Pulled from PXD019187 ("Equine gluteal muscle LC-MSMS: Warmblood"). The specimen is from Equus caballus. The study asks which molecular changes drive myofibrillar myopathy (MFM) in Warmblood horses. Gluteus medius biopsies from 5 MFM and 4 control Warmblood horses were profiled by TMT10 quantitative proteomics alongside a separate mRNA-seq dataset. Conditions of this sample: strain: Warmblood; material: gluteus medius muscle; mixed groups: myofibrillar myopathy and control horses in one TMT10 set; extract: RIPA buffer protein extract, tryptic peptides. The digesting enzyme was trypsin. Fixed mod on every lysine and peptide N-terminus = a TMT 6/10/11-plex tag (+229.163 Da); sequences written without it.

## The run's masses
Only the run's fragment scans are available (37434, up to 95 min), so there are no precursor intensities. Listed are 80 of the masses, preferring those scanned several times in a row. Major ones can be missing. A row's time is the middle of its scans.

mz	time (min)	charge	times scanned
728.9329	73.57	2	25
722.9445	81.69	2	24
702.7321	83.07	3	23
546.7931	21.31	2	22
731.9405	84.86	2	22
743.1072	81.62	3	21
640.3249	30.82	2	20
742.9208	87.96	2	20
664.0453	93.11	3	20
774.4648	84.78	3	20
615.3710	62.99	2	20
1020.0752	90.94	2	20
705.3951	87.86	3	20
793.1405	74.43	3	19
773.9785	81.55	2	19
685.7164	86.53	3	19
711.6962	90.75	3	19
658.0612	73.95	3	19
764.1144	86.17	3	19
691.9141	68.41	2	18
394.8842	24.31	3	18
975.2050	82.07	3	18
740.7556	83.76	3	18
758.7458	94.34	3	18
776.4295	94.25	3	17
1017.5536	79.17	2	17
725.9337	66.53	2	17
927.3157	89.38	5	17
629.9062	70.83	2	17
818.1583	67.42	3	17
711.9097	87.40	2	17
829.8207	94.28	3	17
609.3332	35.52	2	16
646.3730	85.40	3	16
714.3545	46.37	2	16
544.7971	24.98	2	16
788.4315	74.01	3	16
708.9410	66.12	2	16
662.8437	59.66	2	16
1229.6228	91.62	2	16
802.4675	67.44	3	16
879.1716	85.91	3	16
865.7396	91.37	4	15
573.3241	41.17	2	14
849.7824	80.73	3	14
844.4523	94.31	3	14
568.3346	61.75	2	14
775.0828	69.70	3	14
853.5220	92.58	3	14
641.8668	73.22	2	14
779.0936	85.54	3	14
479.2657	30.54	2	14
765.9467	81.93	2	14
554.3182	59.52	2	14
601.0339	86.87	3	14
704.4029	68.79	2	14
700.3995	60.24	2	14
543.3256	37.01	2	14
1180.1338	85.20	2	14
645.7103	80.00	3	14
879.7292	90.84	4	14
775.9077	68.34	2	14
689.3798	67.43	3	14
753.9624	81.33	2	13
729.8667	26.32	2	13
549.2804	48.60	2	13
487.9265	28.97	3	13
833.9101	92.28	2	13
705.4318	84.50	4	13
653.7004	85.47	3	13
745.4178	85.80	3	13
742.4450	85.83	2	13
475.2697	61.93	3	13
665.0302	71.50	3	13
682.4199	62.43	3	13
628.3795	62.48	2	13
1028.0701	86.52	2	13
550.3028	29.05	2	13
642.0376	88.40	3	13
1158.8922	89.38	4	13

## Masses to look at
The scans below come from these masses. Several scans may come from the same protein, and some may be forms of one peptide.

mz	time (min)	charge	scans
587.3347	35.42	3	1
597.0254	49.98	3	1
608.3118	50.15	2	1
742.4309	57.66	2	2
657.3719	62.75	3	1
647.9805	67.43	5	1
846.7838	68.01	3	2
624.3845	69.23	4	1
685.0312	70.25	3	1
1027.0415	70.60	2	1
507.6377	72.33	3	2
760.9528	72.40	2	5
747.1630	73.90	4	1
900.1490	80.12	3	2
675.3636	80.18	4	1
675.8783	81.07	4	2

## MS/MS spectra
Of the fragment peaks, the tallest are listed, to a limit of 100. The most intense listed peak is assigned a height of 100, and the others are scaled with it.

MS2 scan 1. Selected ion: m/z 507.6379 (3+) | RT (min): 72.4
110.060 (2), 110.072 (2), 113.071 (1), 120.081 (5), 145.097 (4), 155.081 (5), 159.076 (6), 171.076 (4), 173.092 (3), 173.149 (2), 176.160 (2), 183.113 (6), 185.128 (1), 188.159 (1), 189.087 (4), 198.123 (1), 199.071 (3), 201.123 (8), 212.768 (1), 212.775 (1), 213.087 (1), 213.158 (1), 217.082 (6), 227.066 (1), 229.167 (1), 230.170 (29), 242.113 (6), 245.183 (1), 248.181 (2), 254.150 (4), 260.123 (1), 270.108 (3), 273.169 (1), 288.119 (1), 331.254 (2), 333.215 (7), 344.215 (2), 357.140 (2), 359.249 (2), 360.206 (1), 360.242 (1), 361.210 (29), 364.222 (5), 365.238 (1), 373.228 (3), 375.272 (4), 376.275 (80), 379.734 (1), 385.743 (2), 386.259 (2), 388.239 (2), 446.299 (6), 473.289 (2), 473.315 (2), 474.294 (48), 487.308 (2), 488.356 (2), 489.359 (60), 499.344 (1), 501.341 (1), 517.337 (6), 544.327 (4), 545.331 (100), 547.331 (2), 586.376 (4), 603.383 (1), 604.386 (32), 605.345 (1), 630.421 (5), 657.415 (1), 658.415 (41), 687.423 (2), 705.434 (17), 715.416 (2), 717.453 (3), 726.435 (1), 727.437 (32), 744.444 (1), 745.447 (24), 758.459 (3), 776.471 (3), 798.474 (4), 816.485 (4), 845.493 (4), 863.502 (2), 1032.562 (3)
Peptide: MIALSATDLK (near certain, 99%)
Protein: Myomesin-1 (MYOM1, A0A9L0SLX0)
Fragment matches:
ion	m/z
y_1	376.275
y_2	489.359
y_2^2	245.183
y_3	604.386
y_4	705.434
y_5	776.471
y_6	863.502
b_1	361.210
b_2	474.294
b_3	545.331
b_4	658.415
b_5	745.447
b_6	816.485
b_8	1032.562
y_1-NH3	359.249
y_3-H2O	586.376
y_4-H2O	687.423
y_4-H2O^2	344.215
y_5-H2O	758.459
y_5-H2O^2	379.734
y_6-H2O	845.493
b_5-H2O	727.437
b_6-H2O	798.474
a_1	333.215
a_2	446.299
a_3	517.337
a_4	630.421
a_5	717.453
AT-CO internal	145.097
AT-H2O internal	155.081
SA internal	159.076
AT internal	173.092
LS-H2O internal	183.113
IA internal	185.128
TD-CO internal	189.087
TD-H2O internal	199.071
LS internal	201.123
TD internal	217.082
SAT-H2O internal	242.113
SAT internal	260.123
ATD-H2O internal	270.108
ATD internal	288.119
tag ion	230.170

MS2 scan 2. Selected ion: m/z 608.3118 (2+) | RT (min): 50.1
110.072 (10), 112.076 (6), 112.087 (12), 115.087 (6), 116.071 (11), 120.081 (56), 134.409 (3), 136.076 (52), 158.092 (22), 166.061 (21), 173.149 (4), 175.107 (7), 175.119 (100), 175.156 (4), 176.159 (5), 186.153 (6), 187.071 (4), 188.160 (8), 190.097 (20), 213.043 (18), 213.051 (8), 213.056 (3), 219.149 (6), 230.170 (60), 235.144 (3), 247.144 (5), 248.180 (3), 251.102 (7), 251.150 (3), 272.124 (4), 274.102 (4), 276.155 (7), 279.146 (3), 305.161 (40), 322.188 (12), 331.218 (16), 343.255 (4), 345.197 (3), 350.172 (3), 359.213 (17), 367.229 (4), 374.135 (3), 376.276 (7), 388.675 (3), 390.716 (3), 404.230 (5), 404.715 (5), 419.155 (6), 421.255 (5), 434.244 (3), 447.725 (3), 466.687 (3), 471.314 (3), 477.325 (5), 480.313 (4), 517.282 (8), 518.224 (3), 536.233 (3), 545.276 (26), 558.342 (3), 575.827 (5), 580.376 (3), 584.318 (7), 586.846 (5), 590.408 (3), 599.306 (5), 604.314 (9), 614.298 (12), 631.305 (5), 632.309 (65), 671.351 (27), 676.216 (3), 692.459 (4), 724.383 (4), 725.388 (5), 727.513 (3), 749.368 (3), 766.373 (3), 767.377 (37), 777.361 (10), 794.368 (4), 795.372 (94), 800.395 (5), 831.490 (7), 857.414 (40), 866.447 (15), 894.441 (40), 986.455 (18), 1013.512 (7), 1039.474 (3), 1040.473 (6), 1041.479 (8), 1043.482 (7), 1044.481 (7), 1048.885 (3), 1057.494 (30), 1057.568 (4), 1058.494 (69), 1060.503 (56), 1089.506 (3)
Peptide: EGESYVFR (near certain, 99%)
Protein: Myomesin-1 (MYOM1, A0A9L0SLX0)
Fragment matches:
ion	m/z
y_1	175.119
y_2	322.188
y_3	421.255
y_4	584.318
y_5	671.351
y_6	800.395
y_7	857.414
b_1	359.213
b_3	545.276
b_4	632.309
b_5	795.372
b_6	894.441
y_1-NH3	158.092
y_2-NH3	305.161
y_3-NH3	404.230
b_4-H2O	614.298
b_5-H2O	777.361
a_1	331.218
a_3	517.282
a_4	604.314
a_5	767.377
a_6	866.447
precursor-H2O^2	599.306
GE internal	187.071
VF-CO internal	219.149
VF internal	247.144
SY internal	251.102
GES internal	274.102
SYV internal	350.172
Imm-R-NH3	112.087
Imm-F	120.081
Imm-Y	136.076
tag ion	230.170

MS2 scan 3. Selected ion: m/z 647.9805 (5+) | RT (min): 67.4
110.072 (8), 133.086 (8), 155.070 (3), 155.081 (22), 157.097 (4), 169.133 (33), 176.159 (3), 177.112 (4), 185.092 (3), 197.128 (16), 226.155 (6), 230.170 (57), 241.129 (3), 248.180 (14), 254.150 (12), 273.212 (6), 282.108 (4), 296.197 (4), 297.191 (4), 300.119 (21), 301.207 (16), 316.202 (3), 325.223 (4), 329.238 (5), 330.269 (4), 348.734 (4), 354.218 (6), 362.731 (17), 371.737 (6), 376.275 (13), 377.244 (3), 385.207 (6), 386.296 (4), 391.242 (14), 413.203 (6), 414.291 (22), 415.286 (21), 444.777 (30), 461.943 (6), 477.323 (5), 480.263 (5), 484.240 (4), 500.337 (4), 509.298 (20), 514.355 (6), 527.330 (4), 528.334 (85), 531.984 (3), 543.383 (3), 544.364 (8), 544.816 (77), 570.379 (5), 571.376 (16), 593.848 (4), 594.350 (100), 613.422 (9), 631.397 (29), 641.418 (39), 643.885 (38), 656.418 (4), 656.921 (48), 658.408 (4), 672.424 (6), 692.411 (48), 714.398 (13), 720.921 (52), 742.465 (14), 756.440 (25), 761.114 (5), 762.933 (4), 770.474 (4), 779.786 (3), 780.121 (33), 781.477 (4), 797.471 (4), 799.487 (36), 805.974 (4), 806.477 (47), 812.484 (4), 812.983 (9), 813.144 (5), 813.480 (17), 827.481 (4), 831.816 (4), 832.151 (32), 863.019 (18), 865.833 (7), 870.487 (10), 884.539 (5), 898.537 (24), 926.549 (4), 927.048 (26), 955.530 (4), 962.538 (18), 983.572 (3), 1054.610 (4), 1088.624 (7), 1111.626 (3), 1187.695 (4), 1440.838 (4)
Peptide: AINLTGVGKPSDLAGPVVAETRPGTK (near certain, 99%)
Protein: Myomesin-1 (MYOM1, A0A9L0SLX0)
Fragment matches:
ion	m/z
y_1	376.275
y_2	477.323
y_4	631.397
y_4^2	316.202
y_6^2	444.777
y_7^2	509.298
y_8	1088.624
y_8^2	544.816
y_9	1187.695
y_9^2	594.350
y_10^2	643.885
y_11^2	692.411
y_11^3	461.943
y_12	1440.838
y_12^2	720.921
y_13^2	756.440
y_14^2	812.983
y_15^2	870.487
y_17^2	962.538
y_18^3	761.114
y_19^3	780.121
y_20^3	813.144
y_21^3	832.151
y_22^3	865.833
b_1	301.207
b_2	414.291
b_3	528.334
b_4	641.418
b_5	742.465
b_6	799.487
b_9^2	656.921
b_12^2	806.477
b_13^2	863.019
b_15^2	927.048
y_5-NH3	770.474
b_6-H2O	781.477
b_12-H2O^2	797.471
a_1	273.212
a_2	386.296
a_3	500.337
a_4	613.422
GP internal	155.081
GV internal	157.097
PV-CO internal	169.133
PS internal	185.092
PV internal	197.128
GPV internal	254.150
PSD-H2O internal	282.108
PVV internal	296.197
PSD internal	300.119
PSDL internal	413.203
GK internal	415.286
PSDLA internal	484.240
VGK internal	514.355
GVGK internal	571.376
tag ion	230.170
y_14^2 iso1	813.480
Another precursor seems to contribute: NLINQM(ox)LTINPAK/3 at m/z 648.71, with y_3 544.364, b_3 570.379, y_4 658.408, b_5 812.484

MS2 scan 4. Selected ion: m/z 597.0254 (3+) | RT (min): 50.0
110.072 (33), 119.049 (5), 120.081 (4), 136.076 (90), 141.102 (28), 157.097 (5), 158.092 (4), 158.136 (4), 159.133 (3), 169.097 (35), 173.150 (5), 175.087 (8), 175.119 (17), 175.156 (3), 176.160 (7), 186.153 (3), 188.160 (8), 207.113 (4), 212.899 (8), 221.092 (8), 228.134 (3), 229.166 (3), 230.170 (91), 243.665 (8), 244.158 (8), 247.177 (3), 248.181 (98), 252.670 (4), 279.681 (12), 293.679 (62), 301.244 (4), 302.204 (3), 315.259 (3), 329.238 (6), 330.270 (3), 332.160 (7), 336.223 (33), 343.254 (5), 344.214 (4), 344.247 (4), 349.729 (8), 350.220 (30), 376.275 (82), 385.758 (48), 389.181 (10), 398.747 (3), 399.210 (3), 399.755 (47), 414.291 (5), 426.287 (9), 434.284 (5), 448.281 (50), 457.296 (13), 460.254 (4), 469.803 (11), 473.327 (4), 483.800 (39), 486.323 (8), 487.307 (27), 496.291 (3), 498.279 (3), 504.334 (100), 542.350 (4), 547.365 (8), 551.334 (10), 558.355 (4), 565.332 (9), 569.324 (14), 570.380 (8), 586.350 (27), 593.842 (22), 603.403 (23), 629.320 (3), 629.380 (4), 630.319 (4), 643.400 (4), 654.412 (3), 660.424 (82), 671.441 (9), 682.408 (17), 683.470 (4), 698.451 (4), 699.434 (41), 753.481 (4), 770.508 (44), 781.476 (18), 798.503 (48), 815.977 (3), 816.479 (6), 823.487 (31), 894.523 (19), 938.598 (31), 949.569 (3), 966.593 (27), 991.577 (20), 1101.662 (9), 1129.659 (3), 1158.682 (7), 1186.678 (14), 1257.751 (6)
Peptide: RAELVPAYGVQK (near certain, 99%)
Protein: Growth hormone inducible transmembrane protein (GHITM, K9K4F5)
Fragment matches:
ion	m/z
y_1	376.275
y_2	504.334
y_2^2	252.670
y_3	603.403
y_3^2	302.204
y_4	660.424
y_5	823.487
y_6	894.523
y_7	991.577
y_7^2	496.291
b_3	586.350
b_3^2	293.679
b_4	699.434
b_4^2	350.220
b_5	798.503
b_5^2	399.755
b_6^2	448.281
b_7	966.593
b_7^2	483.800
b_8	1129.659
b_8^2	565.332
b_9	1186.678
b_9^2	593.842
y_2-H2O	486.323
y_2-NH3	487.307
y_2-NH3^2	244.158
b_3-NH3	569.324
b_4-NH3	682.408
b_5-NH3	781.476
b_7-NH3	949.569
a_3	558.355
a_4	671.441
a_5	770.508
a_7	938.598
a_8	1101.662
a_9	1158.682
PA-CO internal	141.102
GV internal	157.097
PA internal	169.097
YG internal	221.092
VQ internal	228.134
PAY internal	332.160
PAYG internal	389.181
Imm-Y	136.076
tag ion	230.170
Another precursor seems to contribute: LAQSNGWGVM(ox)VSHR/3 at m/z 596.31, with y_1 175.119, y_3 399.210, b_2 414.291, y_4 498.279, b_3 542.350, b_4 629.380

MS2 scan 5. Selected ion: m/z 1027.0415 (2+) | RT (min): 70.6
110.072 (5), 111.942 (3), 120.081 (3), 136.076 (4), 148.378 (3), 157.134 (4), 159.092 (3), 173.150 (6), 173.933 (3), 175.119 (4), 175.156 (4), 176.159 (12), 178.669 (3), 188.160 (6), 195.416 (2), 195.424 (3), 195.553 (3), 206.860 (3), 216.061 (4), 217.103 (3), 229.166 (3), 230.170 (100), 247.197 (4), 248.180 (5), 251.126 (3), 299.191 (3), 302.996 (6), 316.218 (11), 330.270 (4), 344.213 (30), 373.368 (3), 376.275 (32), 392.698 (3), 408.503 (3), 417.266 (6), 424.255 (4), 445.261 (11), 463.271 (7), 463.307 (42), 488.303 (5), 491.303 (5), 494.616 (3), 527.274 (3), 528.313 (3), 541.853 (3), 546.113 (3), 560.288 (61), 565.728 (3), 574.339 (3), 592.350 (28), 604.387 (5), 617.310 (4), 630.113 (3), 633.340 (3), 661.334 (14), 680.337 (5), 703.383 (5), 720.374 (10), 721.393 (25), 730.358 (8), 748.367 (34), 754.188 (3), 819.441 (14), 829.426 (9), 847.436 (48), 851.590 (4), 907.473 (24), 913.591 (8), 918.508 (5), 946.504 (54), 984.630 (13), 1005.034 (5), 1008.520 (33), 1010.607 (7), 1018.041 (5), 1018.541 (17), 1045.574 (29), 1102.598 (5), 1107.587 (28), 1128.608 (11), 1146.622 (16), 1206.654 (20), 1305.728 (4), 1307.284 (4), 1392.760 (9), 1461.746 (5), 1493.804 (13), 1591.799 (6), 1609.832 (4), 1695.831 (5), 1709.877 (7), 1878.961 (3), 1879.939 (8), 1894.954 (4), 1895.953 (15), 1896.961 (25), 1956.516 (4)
Peptide: NTDTSVVVTWEESK (near certain, 99%)
Protein: Myomesin-1 (MYOM1, A0A9L0SLX0)
Fragment matches:
ion	m/z
y_1	376.275
y_2	463.307
y_3	592.350
y_4	721.393
y_5	907.473
y_6	1008.520
y_7	1107.587
y_8	1206.654
y_9	1305.728
y_10	1392.760
y_11	1493.804
y_13	1709.877
b_1	344.213
b_2	445.261
b_3	560.288
b_4	661.334
b_5	748.367
b_6	847.436
b_7	946.504
b_8	1045.574
b_9	1146.622
b_11	1461.746
y_3-H2O	574.339
y_4-H2O	703.383
y_12-NH3	1591.799
b_5-H2O	730.358
b_6-H2O	829.426
b_9-H2O	1128.608
a_1	316.218
a_2	417.266
a_4	633.340
a_5	720.374
a_6	819.441
a_7	918.508
precursor-H2O^2	1018.041
precursor-NH3^2	1018.541
Imm-W	159.092
tag ion	230.170

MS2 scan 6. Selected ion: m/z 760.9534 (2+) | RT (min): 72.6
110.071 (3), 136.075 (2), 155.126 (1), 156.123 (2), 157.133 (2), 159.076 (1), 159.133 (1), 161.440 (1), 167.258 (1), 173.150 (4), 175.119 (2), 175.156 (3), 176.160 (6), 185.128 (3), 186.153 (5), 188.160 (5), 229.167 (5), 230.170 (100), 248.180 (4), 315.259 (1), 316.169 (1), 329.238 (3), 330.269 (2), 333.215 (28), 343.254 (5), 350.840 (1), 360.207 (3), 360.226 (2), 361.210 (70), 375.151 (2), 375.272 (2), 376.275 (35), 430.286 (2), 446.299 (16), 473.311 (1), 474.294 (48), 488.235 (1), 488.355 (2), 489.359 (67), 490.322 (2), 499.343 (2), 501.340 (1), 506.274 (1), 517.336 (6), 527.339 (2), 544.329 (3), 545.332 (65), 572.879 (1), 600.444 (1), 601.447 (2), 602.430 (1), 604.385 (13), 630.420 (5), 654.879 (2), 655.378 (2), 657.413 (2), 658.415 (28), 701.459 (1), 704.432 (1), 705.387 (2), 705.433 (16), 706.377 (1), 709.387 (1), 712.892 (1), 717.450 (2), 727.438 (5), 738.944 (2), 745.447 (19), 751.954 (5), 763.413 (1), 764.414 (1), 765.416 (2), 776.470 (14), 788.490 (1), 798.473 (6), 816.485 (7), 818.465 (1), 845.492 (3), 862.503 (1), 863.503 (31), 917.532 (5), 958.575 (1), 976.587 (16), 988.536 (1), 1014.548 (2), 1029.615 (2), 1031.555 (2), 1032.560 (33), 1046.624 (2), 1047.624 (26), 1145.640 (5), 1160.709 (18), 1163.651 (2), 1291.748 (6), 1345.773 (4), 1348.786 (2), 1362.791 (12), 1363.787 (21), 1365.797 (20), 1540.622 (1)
Same neutral mass as scan 1, in a different charge state and at about the same time. Recurring here: scan 1's b_6, b_8, y_1, y_2, y_3, y_4, y_5 and y_6.
Peptide: MIALSATDLK (near certain, 99%)
Protein: Myomesin-1 (MYOM1, A0A9L0SLX0)
Fragment matches:
ion	m/z
y_1	376.275
y_2	489.359
y_3	604.385
y_4	705.433
y_5	776.470
y_6	863.503
y_7	976.587
y_8	1047.624
y_9	1160.709
b_1	361.210
b_2	474.294
b_3	545.332
b_4	658.415
b_5	745.447
b_6	816.485
b_7	917.532
b_8	1032.560
b_9	1145.640
y_6-H2O	845.492
y_7-H2O	958.575
y_8-H2O	1029.615
b_5-H2O	727.438
b_6-H2O	798.473
b_8-H2O	1014.548
a_1	333.215
a_2	446.299
a_3	517.336
a_4	630.420
a_5	717.450
a_6	788.490
precursor-H2O^2	751.954
IA-CO internal	157.133
SA internal	159.076
IA internal	185.128
SATD internal	375.151
tag ion	230.170

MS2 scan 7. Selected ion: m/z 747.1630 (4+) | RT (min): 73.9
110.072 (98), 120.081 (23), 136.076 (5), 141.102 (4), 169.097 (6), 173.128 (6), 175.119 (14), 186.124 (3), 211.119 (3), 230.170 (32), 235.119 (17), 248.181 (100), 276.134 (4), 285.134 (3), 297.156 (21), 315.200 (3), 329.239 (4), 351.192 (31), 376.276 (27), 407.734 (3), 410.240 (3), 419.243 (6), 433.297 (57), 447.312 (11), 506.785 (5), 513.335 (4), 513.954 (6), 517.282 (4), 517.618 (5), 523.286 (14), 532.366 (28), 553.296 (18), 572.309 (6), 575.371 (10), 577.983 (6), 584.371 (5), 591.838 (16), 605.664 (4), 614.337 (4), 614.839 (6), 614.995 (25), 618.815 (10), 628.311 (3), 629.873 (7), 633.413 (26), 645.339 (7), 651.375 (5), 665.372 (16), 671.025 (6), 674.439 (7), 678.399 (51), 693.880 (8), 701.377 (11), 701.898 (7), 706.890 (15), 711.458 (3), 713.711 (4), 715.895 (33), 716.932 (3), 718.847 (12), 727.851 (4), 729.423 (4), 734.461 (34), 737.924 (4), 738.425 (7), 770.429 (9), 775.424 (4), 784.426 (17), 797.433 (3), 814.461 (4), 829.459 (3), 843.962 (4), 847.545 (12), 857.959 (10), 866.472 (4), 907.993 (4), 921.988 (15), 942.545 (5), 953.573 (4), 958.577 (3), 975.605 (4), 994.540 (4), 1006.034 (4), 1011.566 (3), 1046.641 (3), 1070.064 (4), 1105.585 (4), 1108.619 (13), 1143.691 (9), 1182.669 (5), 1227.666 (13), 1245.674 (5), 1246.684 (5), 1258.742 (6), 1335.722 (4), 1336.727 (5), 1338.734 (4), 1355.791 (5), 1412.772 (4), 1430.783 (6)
Peptide: ERADLPTLGFTHFQPAQLTTVGK (near certain, 99%)
Protein: Adenylosuccinate lyase (K9K2I6)
Fragment matches:
ion	m/z
y_1	376.276
y_2	433.297
y_3	532.366
y_4	633.413
y_5	734.461
y_6	847.545
y_7	975.605
y_8	1046.641
y_9	1143.691
b_4	701.377
b_4^2	351.192
b_5	814.461
b_5^2	407.734
b_7^2	506.785
b_9	1182.669
b_9^2	591.838
b_10^2	665.372
b_11	1430.783
b_11^2	715.895
b_12^2	784.426
b_12^3	523.286
b_13^2	857.959
b_13^3	572.309
b_14^2	921.988
b_14^3	614.995
b_16^2	1006.034
b_16^3	671.025
b_17^2	1070.064
b_17^3	713.711
y_7-NH3	958.577
b_5-NH3	797.433
b_8-NH3	1108.619
b_11-H2O	1412.772
b_11-H2O^2	706.890
b_12-H2O^2	775.424
PA-CO internal	141.102
PA internal	169.097
FQ internal	276.134
HF internal	285.134
QPA internal	297.156
PAQL internal	410.240
Imm-H	110.072
Imm-F	120.081
tag ion	230.170

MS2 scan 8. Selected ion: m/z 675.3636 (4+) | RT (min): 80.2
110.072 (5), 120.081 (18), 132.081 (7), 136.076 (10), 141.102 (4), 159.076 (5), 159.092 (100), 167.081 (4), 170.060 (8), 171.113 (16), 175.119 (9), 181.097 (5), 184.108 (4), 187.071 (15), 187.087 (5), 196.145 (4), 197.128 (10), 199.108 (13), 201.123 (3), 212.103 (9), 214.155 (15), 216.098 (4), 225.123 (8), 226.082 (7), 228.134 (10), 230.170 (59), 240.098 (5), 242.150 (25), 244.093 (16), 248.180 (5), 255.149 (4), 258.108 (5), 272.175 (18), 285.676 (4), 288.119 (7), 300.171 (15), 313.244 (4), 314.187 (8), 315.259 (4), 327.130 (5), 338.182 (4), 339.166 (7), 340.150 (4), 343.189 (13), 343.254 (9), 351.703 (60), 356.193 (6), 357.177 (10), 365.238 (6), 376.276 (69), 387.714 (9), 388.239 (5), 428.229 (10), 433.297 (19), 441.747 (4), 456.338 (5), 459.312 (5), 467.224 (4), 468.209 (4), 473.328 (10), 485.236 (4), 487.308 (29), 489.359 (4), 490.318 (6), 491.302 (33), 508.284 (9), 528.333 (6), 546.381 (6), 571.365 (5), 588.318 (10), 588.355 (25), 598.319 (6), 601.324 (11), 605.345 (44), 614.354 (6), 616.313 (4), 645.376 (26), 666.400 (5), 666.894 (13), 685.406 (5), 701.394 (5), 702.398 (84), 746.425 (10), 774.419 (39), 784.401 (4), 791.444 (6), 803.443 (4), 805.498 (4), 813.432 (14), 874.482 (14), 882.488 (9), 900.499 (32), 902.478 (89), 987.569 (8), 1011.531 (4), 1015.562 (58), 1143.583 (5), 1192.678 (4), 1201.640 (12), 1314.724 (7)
Peptide: TGVTGEQIWLQINEPTPNDK (near certain, 99%)
Protein: Myomesin-1 (MYOM1, A0A9L0SLX0)
Fragment matches:
ion	m/z
y_1	376.276
y_2	491.302
y_3	605.345
y_4	702.398
y_4^2	351.703
y_5	803.443
y_6	900.499
y_8	1143.583
b_2	388.239
b_3	487.308
b_4	588.355
b_5	645.376
b_6	774.419
b_7	902.478
b_8	1015.562
b_9	1201.640
b_10	1314.724
y_3-NH3	588.318
y_4-NH3^2	343.189
y_6-H2O	882.488
y_6-H2O^2	441.747
y_7-H2O	1011.531
a_3	459.312
a_6	746.425
a_7	874.482
a_8	987.569
TG internal	159.076
PT-CO internal	171.113
PT-H2O internal	181.097
PN-CO internal	184.108
GE internal	187.071
PT internal	199.108
VT internal	201.123
PN internal	212.103
QI-CO internal	214.155
NE-CO internal	216.098
NE-H2O internal	226.082
IN internal	228.134
EQ-H2O internal	240.098
QI internal	242.150
NE internal	244.093
EQ internal	258.108
IW-CO internal	272.175
TGE internal	288.119
IW internal	300.171
PND internal	327.130
INE-H2O internal	339.166
QIN internal	356.193
INE internal	357.177
QIW internal	428.229
QINE internal	485.236
Imm-W	159.092
tag ion	230.170

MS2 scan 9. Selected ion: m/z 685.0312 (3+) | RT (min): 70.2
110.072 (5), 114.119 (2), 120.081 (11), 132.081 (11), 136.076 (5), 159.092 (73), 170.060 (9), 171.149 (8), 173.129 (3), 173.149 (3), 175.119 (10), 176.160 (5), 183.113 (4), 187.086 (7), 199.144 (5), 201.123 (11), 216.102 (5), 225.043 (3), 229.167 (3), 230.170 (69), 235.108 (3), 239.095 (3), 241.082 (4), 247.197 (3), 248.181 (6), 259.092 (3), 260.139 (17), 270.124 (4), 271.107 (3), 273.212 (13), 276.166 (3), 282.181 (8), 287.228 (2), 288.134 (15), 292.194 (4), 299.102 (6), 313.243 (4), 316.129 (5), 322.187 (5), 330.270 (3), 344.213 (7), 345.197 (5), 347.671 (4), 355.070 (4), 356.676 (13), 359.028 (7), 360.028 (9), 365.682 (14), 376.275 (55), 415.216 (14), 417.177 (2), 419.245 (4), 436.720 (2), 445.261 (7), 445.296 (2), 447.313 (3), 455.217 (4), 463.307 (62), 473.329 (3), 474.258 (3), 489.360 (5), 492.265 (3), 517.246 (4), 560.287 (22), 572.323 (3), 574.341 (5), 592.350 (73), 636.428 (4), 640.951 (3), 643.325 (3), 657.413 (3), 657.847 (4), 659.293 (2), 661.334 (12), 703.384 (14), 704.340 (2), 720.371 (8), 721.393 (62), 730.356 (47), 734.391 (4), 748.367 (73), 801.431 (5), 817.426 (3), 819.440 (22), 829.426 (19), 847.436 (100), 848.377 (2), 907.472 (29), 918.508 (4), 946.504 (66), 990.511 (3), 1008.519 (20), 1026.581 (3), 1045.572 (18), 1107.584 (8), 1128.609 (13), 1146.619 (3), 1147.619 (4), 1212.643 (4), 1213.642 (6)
Same neutral mass as scan 5, in a different charge state and at about the same time. Recurring here: scan 5's b_9, y_1, y_2, y_3, y_4, y_5, y_6 and y_7.
Peptide: NTDTSVVVTWEESK (near certain, 99%)
Protein: Myomesin-1 (MYOM1, A0A9L0SLX0)
Fragment matches:
ion	m/z
y_1	376.275
y_2	463.307
y_3	592.350
y_4	721.393
y_5	907.472
y_6	1008.519
y_7	1107.584
b_1	344.213
b_2	445.261
b_3	560.287
b_4	661.334
b_5	748.367
b_6	847.436
b_7	946.504
b_8	1045.572
b_9	1146.619
y_2-H2O	445.296
y_3-H2O	574.341
y_4-H2O	703.384
y_6-H2O	990.511
b_4-H2O	643.325
b_5-H2O	730.356
b_6-H2O	829.426
b_9-H2O	1128.609
a_5	720.371
a_6	819.440
a_7	918.508
VV-CO internal	171.149
VT-CO internal	173.129
VT-H2O internal	183.113
VV internal	199.144
VT internal	201.123
EE-H2O internal	241.082
EE internal	259.092
TW-CO internal	260.139
TW-H2O internal	270.124
TW internal	288.134
WE internal	316.129
TWE internal	417.177
Imm-W	159.092
tag ion	230.170
b_9 iso1	1147.619

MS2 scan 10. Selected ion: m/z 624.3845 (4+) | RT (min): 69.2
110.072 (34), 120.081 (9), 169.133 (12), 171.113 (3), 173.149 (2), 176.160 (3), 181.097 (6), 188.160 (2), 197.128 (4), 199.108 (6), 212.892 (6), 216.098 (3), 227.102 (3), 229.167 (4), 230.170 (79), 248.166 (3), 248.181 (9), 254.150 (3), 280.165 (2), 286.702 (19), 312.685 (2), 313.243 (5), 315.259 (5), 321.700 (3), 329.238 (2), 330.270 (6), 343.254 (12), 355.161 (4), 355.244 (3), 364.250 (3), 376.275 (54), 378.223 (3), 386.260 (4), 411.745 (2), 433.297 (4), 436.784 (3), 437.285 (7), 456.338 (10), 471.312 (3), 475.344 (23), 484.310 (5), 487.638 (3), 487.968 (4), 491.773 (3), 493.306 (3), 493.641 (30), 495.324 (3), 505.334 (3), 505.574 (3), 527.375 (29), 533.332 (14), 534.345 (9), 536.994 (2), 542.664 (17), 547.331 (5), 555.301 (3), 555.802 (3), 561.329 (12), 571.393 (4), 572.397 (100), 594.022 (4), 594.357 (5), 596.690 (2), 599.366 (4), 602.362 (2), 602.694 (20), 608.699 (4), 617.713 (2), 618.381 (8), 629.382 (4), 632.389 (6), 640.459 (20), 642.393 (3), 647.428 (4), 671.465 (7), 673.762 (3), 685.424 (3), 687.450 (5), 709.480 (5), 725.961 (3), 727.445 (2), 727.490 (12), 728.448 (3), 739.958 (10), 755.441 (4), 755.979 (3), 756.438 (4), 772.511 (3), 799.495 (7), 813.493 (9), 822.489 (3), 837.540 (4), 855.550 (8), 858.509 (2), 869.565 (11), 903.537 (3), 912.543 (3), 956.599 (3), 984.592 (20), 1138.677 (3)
Peptide: LLALSQEHKFPTVPVK (near certain, 99%)
Protein: Myomesin-1 (MYOM1, A0A9L0SLX0)
Fragment matches:
ion	m/z
y_1	376.275
y_2	475.344
y_3	572.397
y_3^2	286.702
y_4	671.465
y_5	772.511
y_6	869.565
y_8^2	687.450
y_9^2	755.979
y_10^3	547.331
b_1	343.254
b_2	456.338
b_3	527.375
b_4	640.459
b_5	727.490
b_6	855.550
b_7	984.592
b_8^2	561.329
b_9^2	739.958
b_9^3	493.641
b_10^2	813.493
b_10^3	542.664
b_12^2	912.543
b_12^3	608.699
b_5-H2O	709.480
b_6-H2O	837.540
b_12-H2O^2	903.537
a_1	315.259
a_7	956.599
VP-CO internal	169.133
PT-CO internal	171.113
PT-H2O internal	181.097
VP internal	197.128
PT internal	199.108
SQ internal	216.098
HK internal	495.324
KF internal	505.334
HKF internal	642.393
Imm-H	110.072
Imm-F	120.081
tag ion	230.170
Another precursor seems to contribute: QLFHPEQLITGK/3 at m/z 623.70, with y_2 433.297, b_2 471.312, y_3 534.345, b_3 618.381, y_4 647.428, b_4 755.441

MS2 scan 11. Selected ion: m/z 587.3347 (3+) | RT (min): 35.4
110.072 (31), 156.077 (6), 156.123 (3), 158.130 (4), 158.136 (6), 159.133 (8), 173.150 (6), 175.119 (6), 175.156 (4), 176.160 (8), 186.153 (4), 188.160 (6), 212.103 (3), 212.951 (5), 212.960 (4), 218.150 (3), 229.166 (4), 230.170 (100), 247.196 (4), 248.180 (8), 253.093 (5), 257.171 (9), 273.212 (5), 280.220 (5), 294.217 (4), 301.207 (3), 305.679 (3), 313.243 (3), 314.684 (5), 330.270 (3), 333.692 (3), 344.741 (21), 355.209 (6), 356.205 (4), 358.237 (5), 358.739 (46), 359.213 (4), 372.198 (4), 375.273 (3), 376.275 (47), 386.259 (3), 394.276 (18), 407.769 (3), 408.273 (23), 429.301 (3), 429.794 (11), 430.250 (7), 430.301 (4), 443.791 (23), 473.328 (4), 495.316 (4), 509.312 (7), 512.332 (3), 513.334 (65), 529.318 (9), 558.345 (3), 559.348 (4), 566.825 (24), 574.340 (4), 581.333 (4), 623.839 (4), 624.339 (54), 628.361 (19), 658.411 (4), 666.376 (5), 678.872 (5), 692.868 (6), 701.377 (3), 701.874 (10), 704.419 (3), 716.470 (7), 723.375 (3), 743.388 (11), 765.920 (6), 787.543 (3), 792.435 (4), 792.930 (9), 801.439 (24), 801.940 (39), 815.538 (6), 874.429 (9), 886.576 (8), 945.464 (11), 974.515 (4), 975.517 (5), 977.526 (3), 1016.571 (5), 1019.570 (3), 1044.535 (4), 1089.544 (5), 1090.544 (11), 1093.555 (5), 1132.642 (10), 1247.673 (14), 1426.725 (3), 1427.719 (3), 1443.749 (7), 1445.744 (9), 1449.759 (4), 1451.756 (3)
Peptide: KEVAMDDHK (near certain, 99%)
Protein: Sodium/potassium-transporting ATPase subunit alpha (ATP1A2, A0A3Q2KVK7)
Fragment matches:
ion	m/z
y_1	376.275
y_2	513.334
y_2^2	257.171
y_3	628.361
y_3^2	314.684
y_4	743.388
y_4^2	372.198
y_5	874.429
y_6	945.464
y_7	1044.535
b_1^2	294.217
b_2	716.470
b_2^2	358.739
b_3	815.538
b_3^2	408.273
b_4	886.576
b_4^2	443.791
b_5^2	509.312
b_6	1132.642
b_6^2	566.825
b_7	1247.673
b_7^2	624.339
b_8^2	692.868
y_2-H2O	495.316
y_3-H2O^2	305.679
a_3	787.543
precursor-H2O^3	581.333
DH internal	253.093
Imm-H	110.072
tag ion	230.170

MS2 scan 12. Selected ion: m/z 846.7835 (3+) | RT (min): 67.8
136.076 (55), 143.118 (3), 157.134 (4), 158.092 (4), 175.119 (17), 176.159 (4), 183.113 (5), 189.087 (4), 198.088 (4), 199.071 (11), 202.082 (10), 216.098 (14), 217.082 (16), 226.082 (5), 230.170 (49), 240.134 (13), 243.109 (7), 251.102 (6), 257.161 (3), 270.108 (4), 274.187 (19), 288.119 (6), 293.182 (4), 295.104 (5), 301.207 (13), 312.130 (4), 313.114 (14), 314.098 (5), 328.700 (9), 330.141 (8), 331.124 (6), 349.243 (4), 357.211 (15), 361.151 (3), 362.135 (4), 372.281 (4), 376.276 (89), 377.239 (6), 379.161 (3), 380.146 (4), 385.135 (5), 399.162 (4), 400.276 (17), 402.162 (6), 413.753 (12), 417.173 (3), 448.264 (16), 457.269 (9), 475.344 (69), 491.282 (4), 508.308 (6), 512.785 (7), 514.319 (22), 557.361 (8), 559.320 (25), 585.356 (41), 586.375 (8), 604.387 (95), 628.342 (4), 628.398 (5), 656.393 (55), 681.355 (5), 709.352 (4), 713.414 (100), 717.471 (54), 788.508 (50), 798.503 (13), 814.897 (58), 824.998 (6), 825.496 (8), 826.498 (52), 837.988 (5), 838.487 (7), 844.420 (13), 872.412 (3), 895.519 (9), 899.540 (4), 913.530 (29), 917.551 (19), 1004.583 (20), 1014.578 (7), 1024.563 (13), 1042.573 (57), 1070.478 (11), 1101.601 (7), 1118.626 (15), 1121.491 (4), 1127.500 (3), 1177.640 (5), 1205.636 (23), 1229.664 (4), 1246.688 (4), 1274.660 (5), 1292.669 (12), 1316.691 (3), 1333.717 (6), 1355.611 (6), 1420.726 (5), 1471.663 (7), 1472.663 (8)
Peptide: AVNAAGLSEYSQNSEAIEVK (near certain, 99%)
Protein: Myomesin-1 (MYOM1, A0A9L0SLX0)
Fragment matches:
ion	m/z
y_1	376.276
y_2	475.344
y_3	604.387
y_4	717.471
y_5	788.508
y_6	917.551
y_7	1004.583
y_8	1118.626
y_9	1246.688
y_10	1333.717
b_1	301.207
b_2	400.276
b_3	514.319
b_4	585.356
b_5	656.393
b_6	713.414
b_7	826.498
b_8	913.530
b_9	1042.573
b_10	1205.636
b_11	1292.669
b_12	1420.726
y_3-H2O	586.375
y_6-H2O	899.540
y_8-NH3	1101.601
y_9-NH3	1229.664
y_10-NH3	1316.691
b_8-H2O	895.519
b_9-H2O	1024.563
b_11-H2O	1274.660
a_2	372.281
a_4	557.361
a_5	628.398
a_7	798.503
a_9	1014.578
a_10	1177.640
SE-CO internal	189.087
SQ-H2O internal	198.088
SE-H2O internal	199.071
NS internal	202.082
SQ internal	216.098
SE internal	217.082
QN internal	243.109
YS internal	251.102
SEA-H2O internal	270.108
SEA internal	288.119
SQN-H2O internal	312.130
NSE-H2O internal	313.114
SQN internal	330.141
NSE internal	331.124
YSQ-H2O internal	361.151
SEY-H2O internal	362.135
YSQ internal	379.161
SEY internal	380.146
NSEA internal	402.162
SQNS internal	417.173
Imm-Y	136.076
tag ion	230.170

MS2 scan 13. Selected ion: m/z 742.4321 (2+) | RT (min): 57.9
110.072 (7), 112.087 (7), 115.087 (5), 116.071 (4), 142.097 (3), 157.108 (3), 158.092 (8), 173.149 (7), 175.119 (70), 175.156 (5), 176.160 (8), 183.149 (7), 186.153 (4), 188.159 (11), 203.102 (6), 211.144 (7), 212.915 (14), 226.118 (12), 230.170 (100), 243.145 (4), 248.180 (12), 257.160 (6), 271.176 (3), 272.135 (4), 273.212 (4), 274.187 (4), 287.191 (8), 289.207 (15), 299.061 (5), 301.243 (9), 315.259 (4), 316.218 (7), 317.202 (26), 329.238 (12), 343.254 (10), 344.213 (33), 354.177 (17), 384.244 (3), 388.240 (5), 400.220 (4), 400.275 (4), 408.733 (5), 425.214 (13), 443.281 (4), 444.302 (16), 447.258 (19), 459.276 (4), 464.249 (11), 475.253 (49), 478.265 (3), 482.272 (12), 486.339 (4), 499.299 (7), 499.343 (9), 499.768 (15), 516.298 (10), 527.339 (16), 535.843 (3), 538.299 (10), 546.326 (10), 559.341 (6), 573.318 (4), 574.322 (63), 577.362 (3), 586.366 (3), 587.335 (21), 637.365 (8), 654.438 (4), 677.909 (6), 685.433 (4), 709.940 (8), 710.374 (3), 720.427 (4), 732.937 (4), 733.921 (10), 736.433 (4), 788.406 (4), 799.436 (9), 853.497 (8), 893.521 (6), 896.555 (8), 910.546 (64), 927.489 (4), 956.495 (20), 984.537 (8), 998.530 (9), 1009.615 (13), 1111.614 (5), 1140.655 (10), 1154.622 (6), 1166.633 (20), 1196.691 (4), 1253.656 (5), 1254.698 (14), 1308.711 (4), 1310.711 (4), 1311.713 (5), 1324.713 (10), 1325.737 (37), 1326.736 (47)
Peptide: NMVPQQALVVR (near certain, 99%)
Protein: Sodium/potassium-transporting ATPase subunit alpha (ATP1A2, A0A3Q2KVK7)
Fragment matches:
ion	m/z
y_1	175.119
y_2	274.187
y_4	486.339
y_6	685.433
y_8	910.546
y_9	1009.615
y_10	1140.655
b_1	344.213
b_2	475.253
b_3	574.322
b_5	799.436
b_6	927.489
b_7	998.530
b_8	1111.614
y_1-H2O	157.108
y_1-NH3	158.092
y_2-NH3	257.160
y_8-NH3	893.521
a_1	316.218
a_2	447.258
a_3	546.326
precursor-NH3^2	733.921
PQQ internal	354.177
PQQA internal	425.214
PQQAL internal	538.299
PQQALV internal	637.365
Imm-R-NH3	112.087
tag ion	230.170

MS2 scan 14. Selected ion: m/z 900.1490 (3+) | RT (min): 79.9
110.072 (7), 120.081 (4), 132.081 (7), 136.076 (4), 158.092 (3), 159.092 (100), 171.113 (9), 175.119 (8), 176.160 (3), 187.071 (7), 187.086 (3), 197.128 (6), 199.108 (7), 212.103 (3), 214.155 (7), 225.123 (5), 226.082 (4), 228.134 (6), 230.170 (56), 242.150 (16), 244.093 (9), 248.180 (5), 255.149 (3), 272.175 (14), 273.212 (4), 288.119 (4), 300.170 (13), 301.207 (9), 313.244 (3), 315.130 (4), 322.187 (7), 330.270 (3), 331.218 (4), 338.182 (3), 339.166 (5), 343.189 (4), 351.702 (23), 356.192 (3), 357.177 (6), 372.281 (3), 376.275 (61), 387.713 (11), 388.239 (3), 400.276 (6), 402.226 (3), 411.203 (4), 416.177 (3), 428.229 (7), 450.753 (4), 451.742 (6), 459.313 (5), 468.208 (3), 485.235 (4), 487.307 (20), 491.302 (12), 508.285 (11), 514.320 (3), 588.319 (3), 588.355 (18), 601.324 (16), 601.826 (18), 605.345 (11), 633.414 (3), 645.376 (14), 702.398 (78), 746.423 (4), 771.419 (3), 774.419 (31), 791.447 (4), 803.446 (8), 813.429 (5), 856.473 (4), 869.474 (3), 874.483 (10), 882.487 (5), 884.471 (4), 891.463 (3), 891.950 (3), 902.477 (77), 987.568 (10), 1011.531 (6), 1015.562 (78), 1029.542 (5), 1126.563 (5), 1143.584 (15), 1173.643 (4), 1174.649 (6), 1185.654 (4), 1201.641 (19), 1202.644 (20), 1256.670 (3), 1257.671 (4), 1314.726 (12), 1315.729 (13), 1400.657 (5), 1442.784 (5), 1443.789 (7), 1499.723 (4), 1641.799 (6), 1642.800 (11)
Same neutral mass as scan 8, at another charge and at about the same time. Shared peaks include scan 8's b_10, y_1, y_2, y_3, y_4, y_4^2, y_5 and y_8.
Peptide: TGVTGEQIWLQINEPTPNDK (near certain, 99%)
Protein: Myomesin-1 (MYOM1, A0A9L0SLX0)
Fragment matches:
ion	m/z
y_1	376.275
y_2	491.302
y_3	605.345
y_4	702.398
y_4^2	351.702
y_5	803.446
y_5^2	402.226
y_6^2	450.753
y_7	1029.542
y_8	1143.584
y_9	1256.670
b_1	331.218
b_2	388.239
b_3	487.307
b_4	588.355
b_5	645.376
b_6	774.419
b_7	902.477
b_8	1015.562
b_9	1201.641
b_10	1314.726
b_11	1442.784
y_3-NH3	588.319
y_4-NH3^2	343.189
y_6-H2O	882.487
y_7-H2O	1011.531
y_8-NH3	1126.563
b_7-H2O	884.471
a_3	459.313
a_6	746.423
a_7	874.483
a_8	987.568
a_9	1173.643
PT-CO internal	171.113
GE internal	187.071
PT internal	199.108
PN internal	212.103
QI-CO internal	214.155
NE-H2O internal	226.082
IN internal	228.134
QI internal	242.150
NE internal	244.093
IW-CO internal	272.175
TGE internal	288.119
IW internal	300.170
GEQ internal	315.130
INE-H2O internal	339.166
QIN internal	356.192
INE internal	357.177
TGEQ internal	416.177
QIW internal	428.229
QINE internal	485.235
Imm-W	159.092
tag ion	230.170
b_9 iso1	1202.644
y_9 iso1	1257.671
b_10 iso1	1315.729
b_11 iso1	1443.789

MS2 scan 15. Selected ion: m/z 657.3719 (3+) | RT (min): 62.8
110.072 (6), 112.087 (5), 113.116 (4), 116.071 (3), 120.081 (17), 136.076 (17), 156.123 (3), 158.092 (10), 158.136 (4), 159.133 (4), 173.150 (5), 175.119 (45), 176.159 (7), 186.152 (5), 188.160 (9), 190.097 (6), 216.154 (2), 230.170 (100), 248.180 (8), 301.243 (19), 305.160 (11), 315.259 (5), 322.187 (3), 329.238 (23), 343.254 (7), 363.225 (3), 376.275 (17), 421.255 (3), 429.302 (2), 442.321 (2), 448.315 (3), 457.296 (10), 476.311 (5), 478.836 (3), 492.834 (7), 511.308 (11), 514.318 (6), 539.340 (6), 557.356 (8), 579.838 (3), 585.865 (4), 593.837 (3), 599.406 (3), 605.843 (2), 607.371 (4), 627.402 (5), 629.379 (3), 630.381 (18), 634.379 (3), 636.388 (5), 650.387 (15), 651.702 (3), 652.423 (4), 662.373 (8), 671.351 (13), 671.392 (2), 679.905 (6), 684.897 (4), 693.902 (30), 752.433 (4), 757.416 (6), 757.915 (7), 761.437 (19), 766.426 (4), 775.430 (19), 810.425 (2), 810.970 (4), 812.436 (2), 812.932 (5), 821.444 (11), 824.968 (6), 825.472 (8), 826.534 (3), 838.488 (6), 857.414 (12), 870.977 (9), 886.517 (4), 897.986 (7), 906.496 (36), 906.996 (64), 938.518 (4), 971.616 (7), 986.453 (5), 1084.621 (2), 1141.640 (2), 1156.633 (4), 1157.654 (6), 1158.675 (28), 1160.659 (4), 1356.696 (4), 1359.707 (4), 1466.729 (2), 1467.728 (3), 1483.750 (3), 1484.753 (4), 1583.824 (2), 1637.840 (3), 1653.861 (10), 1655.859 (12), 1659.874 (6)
Against scan 2, this peptide measures about 754.48 Da heavier. Recurring here: scan 2's y_1, y_2, y_3, y_5 and y_7.
Peptide: VQGLKEGESYVFR (near certain, 99%)
Protein: Myomesin-1 (MYOM1, A0A9L0SLX0)
Fragment matches:
ion	m/z
y_1	175.119
y_2	322.187
y_3	421.255
y_5	671.351
y_7	857.414
y_8	986.453
y_11^2	757.416
y_12^2	821.444
b_1	329.238
b_2	457.296
b_3	514.318
b_4	627.402
b_5^2	492.834
b_6^2	557.356
b_7^2	585.865
b_8^2	650.387
b_9^2	693.902
b_10^2	775.430
b_11^2	824.968
y_1-NH3	158.092
y_2-NH3	305.160
y_12-H2O^2	812.436
y_12-NH3^2	812.932
b_9-H2O^2	684.897
b_10-H2O^2	766.426
a_1	301.243
a_2	429.302
a_4	599.406
precursor-NH3^3	651.702
Imm-R-NH3	112.087
Imm-F	120.081
Imm-Y	136.076
tag ion	230.170
y_11^2 iso1	757.915
b_11^2 iso1	825.472

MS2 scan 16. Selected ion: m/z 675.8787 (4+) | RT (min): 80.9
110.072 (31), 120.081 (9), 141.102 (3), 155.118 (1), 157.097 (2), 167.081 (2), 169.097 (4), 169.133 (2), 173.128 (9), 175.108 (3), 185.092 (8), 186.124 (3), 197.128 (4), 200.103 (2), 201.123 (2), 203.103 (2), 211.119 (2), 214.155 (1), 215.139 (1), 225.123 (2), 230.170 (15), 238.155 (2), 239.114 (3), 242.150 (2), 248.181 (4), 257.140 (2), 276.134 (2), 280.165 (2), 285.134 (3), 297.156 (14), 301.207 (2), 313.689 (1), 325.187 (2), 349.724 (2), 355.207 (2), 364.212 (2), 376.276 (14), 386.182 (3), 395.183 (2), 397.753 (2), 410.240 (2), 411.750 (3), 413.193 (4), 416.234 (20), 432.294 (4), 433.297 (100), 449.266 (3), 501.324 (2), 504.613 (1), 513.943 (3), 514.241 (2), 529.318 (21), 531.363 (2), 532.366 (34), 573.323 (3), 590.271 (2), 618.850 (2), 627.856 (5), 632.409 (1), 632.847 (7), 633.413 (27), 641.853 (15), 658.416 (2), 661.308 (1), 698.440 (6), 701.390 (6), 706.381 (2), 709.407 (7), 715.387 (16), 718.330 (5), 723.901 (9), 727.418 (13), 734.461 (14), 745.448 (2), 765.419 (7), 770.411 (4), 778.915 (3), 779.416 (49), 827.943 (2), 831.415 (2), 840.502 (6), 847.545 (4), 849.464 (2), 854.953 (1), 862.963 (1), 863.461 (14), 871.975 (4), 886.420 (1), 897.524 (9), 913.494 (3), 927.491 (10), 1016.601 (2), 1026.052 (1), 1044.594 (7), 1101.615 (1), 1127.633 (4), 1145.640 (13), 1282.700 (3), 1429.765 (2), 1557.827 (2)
Relative to scan 7, the neutral mass is about 285.14 Da lighter. Shared peaks include that scan's y_1, y_2, y_3, y_4, y_5 and y_6. Shifted by that mass, divided by the ion's charge: scan 7's b_4 to 416.234 (b_2 here), b_5 to 529.318 (b_3 here), b_9 to 897.524 (b_7 here), b_11 to 1145.640 (b_9 here), b_12^2 to 641.853 (b_10^2 here).
Peptide: ADLPTLGFTHFQPAQLTTVGK (near certain, 99%)
Protein: Adenylosuccinate lyase (K9K2I6)
Fragment matches:
ion	m/z
y_1	376.276
y_2	433.297
y_3	532.366
y_4	633.413
y_5	734.461
y_6	847.545
b_1	301.207
b_2	416.234
b_3	529.318
b_5	727.418
b_6	840.502
b_7	897.524
b_8	1044.594
b_9	1145.640
b_10	1282.700
b_10^2	641.853
b_11	1429.765
b_11^2	715.387
b_12	1557.827
b_12^2	779.416
b_13^2	827.943
b_14^2	863.461
b_15^2	927.491
b_5-H2O	709.407
b_9-H2O	1127.633
b_10-H2O^2	632.847
b_11-H2O^2	706.381
b_12-H2O^2	770.411
b_14-NH3^2	854.953
b_17-NH3^2	1026.052
a_3	501.324
a_8	1016.601
PA-CO internal	141.102
VG internal	157.097
PA internal	169.097
TV-CO internal	173.128
TT-CO internal	175.108
TT-H2O internal	185.092
TL-H2O internal	197.128
AQ internal	200.103
TV internal	201.123
TT internal	203.103
TH-CO internal	211.119
QL-CO internal	214.155
TL internal	215.139
TH internal	239.114
QL internal	242.150
HF-CO internal	257.140
FQ internal	276.134
HF internal	285.134
QPA internal	297.156
FTH internal	386.182
PAQL internal	410.240
HFQ internal	413.193
THFQ internal	514.241
Imm-H	110.072
Imm-F	120.081
tag ion	230.170

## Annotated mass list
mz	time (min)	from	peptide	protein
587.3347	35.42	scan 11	KEVAMDDHK	ATP1A2
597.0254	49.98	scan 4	RAELVPAYGVQK	GHITM
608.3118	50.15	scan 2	EGESYVFR	MYOM1
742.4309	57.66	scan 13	NMVPQQALVVR	ATP1A2
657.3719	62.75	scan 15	VQGLKEGESYVFR	MYOM1
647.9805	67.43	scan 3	AINLTGVGKPSDLAGPVVAETRPGTK	MYOM1
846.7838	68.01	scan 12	AVNAAGLSEYSQNSEAIEVK	MYOM1
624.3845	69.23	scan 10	LLALSQEHKFPTVPVK	MYOM1
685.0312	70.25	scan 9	NTDTSVVVTWEESK	MYOM1
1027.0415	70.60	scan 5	NTDTSVVVTWEESK	MYOM1
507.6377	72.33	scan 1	MIALSATDLK	MYOM1
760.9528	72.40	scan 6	MIALSATDLK	MYOM1
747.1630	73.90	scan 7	ERADLPTLGFTHFQPAQLTTVGK	Adenylosuccinate lyase (K9K2I6)
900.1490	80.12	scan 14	TGVTGEQIWLQINEPTPNDK	MYOM1
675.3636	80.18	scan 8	TGVTGEQIWLQINEPTPNDK	MYOM1
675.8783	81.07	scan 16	ADLPTLGFTHFQPAQLTTVGK	Adenylosuccinate lyase (K9K2I6)

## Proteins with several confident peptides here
- Scans 1, 2, 3, 5, 6, 8, 9, 10, 12, 14 and 15: 8 peptides of Myomesin-1 (MYOM1, A0A9L0SLX0). These scans cover residues 759-772, 822-841, 1111-1123, 1126-1151, 1241-1256, 1467-1476 and 1516-1535 of its 1693 residues.
- Scans 7 and 16: 2 peptides of Adenylosuccinate lyase (K9K2I6). These scans cover residues 118-140 of its 454 residues.
- Scans 11 and 13: 2 peptides of Sodium/potassium-transporting ATPase subunit alpha (ATP1A2, A0A3Q2KVK7). These scans cover residues 35-43 and 161-171 of its 1020 residues.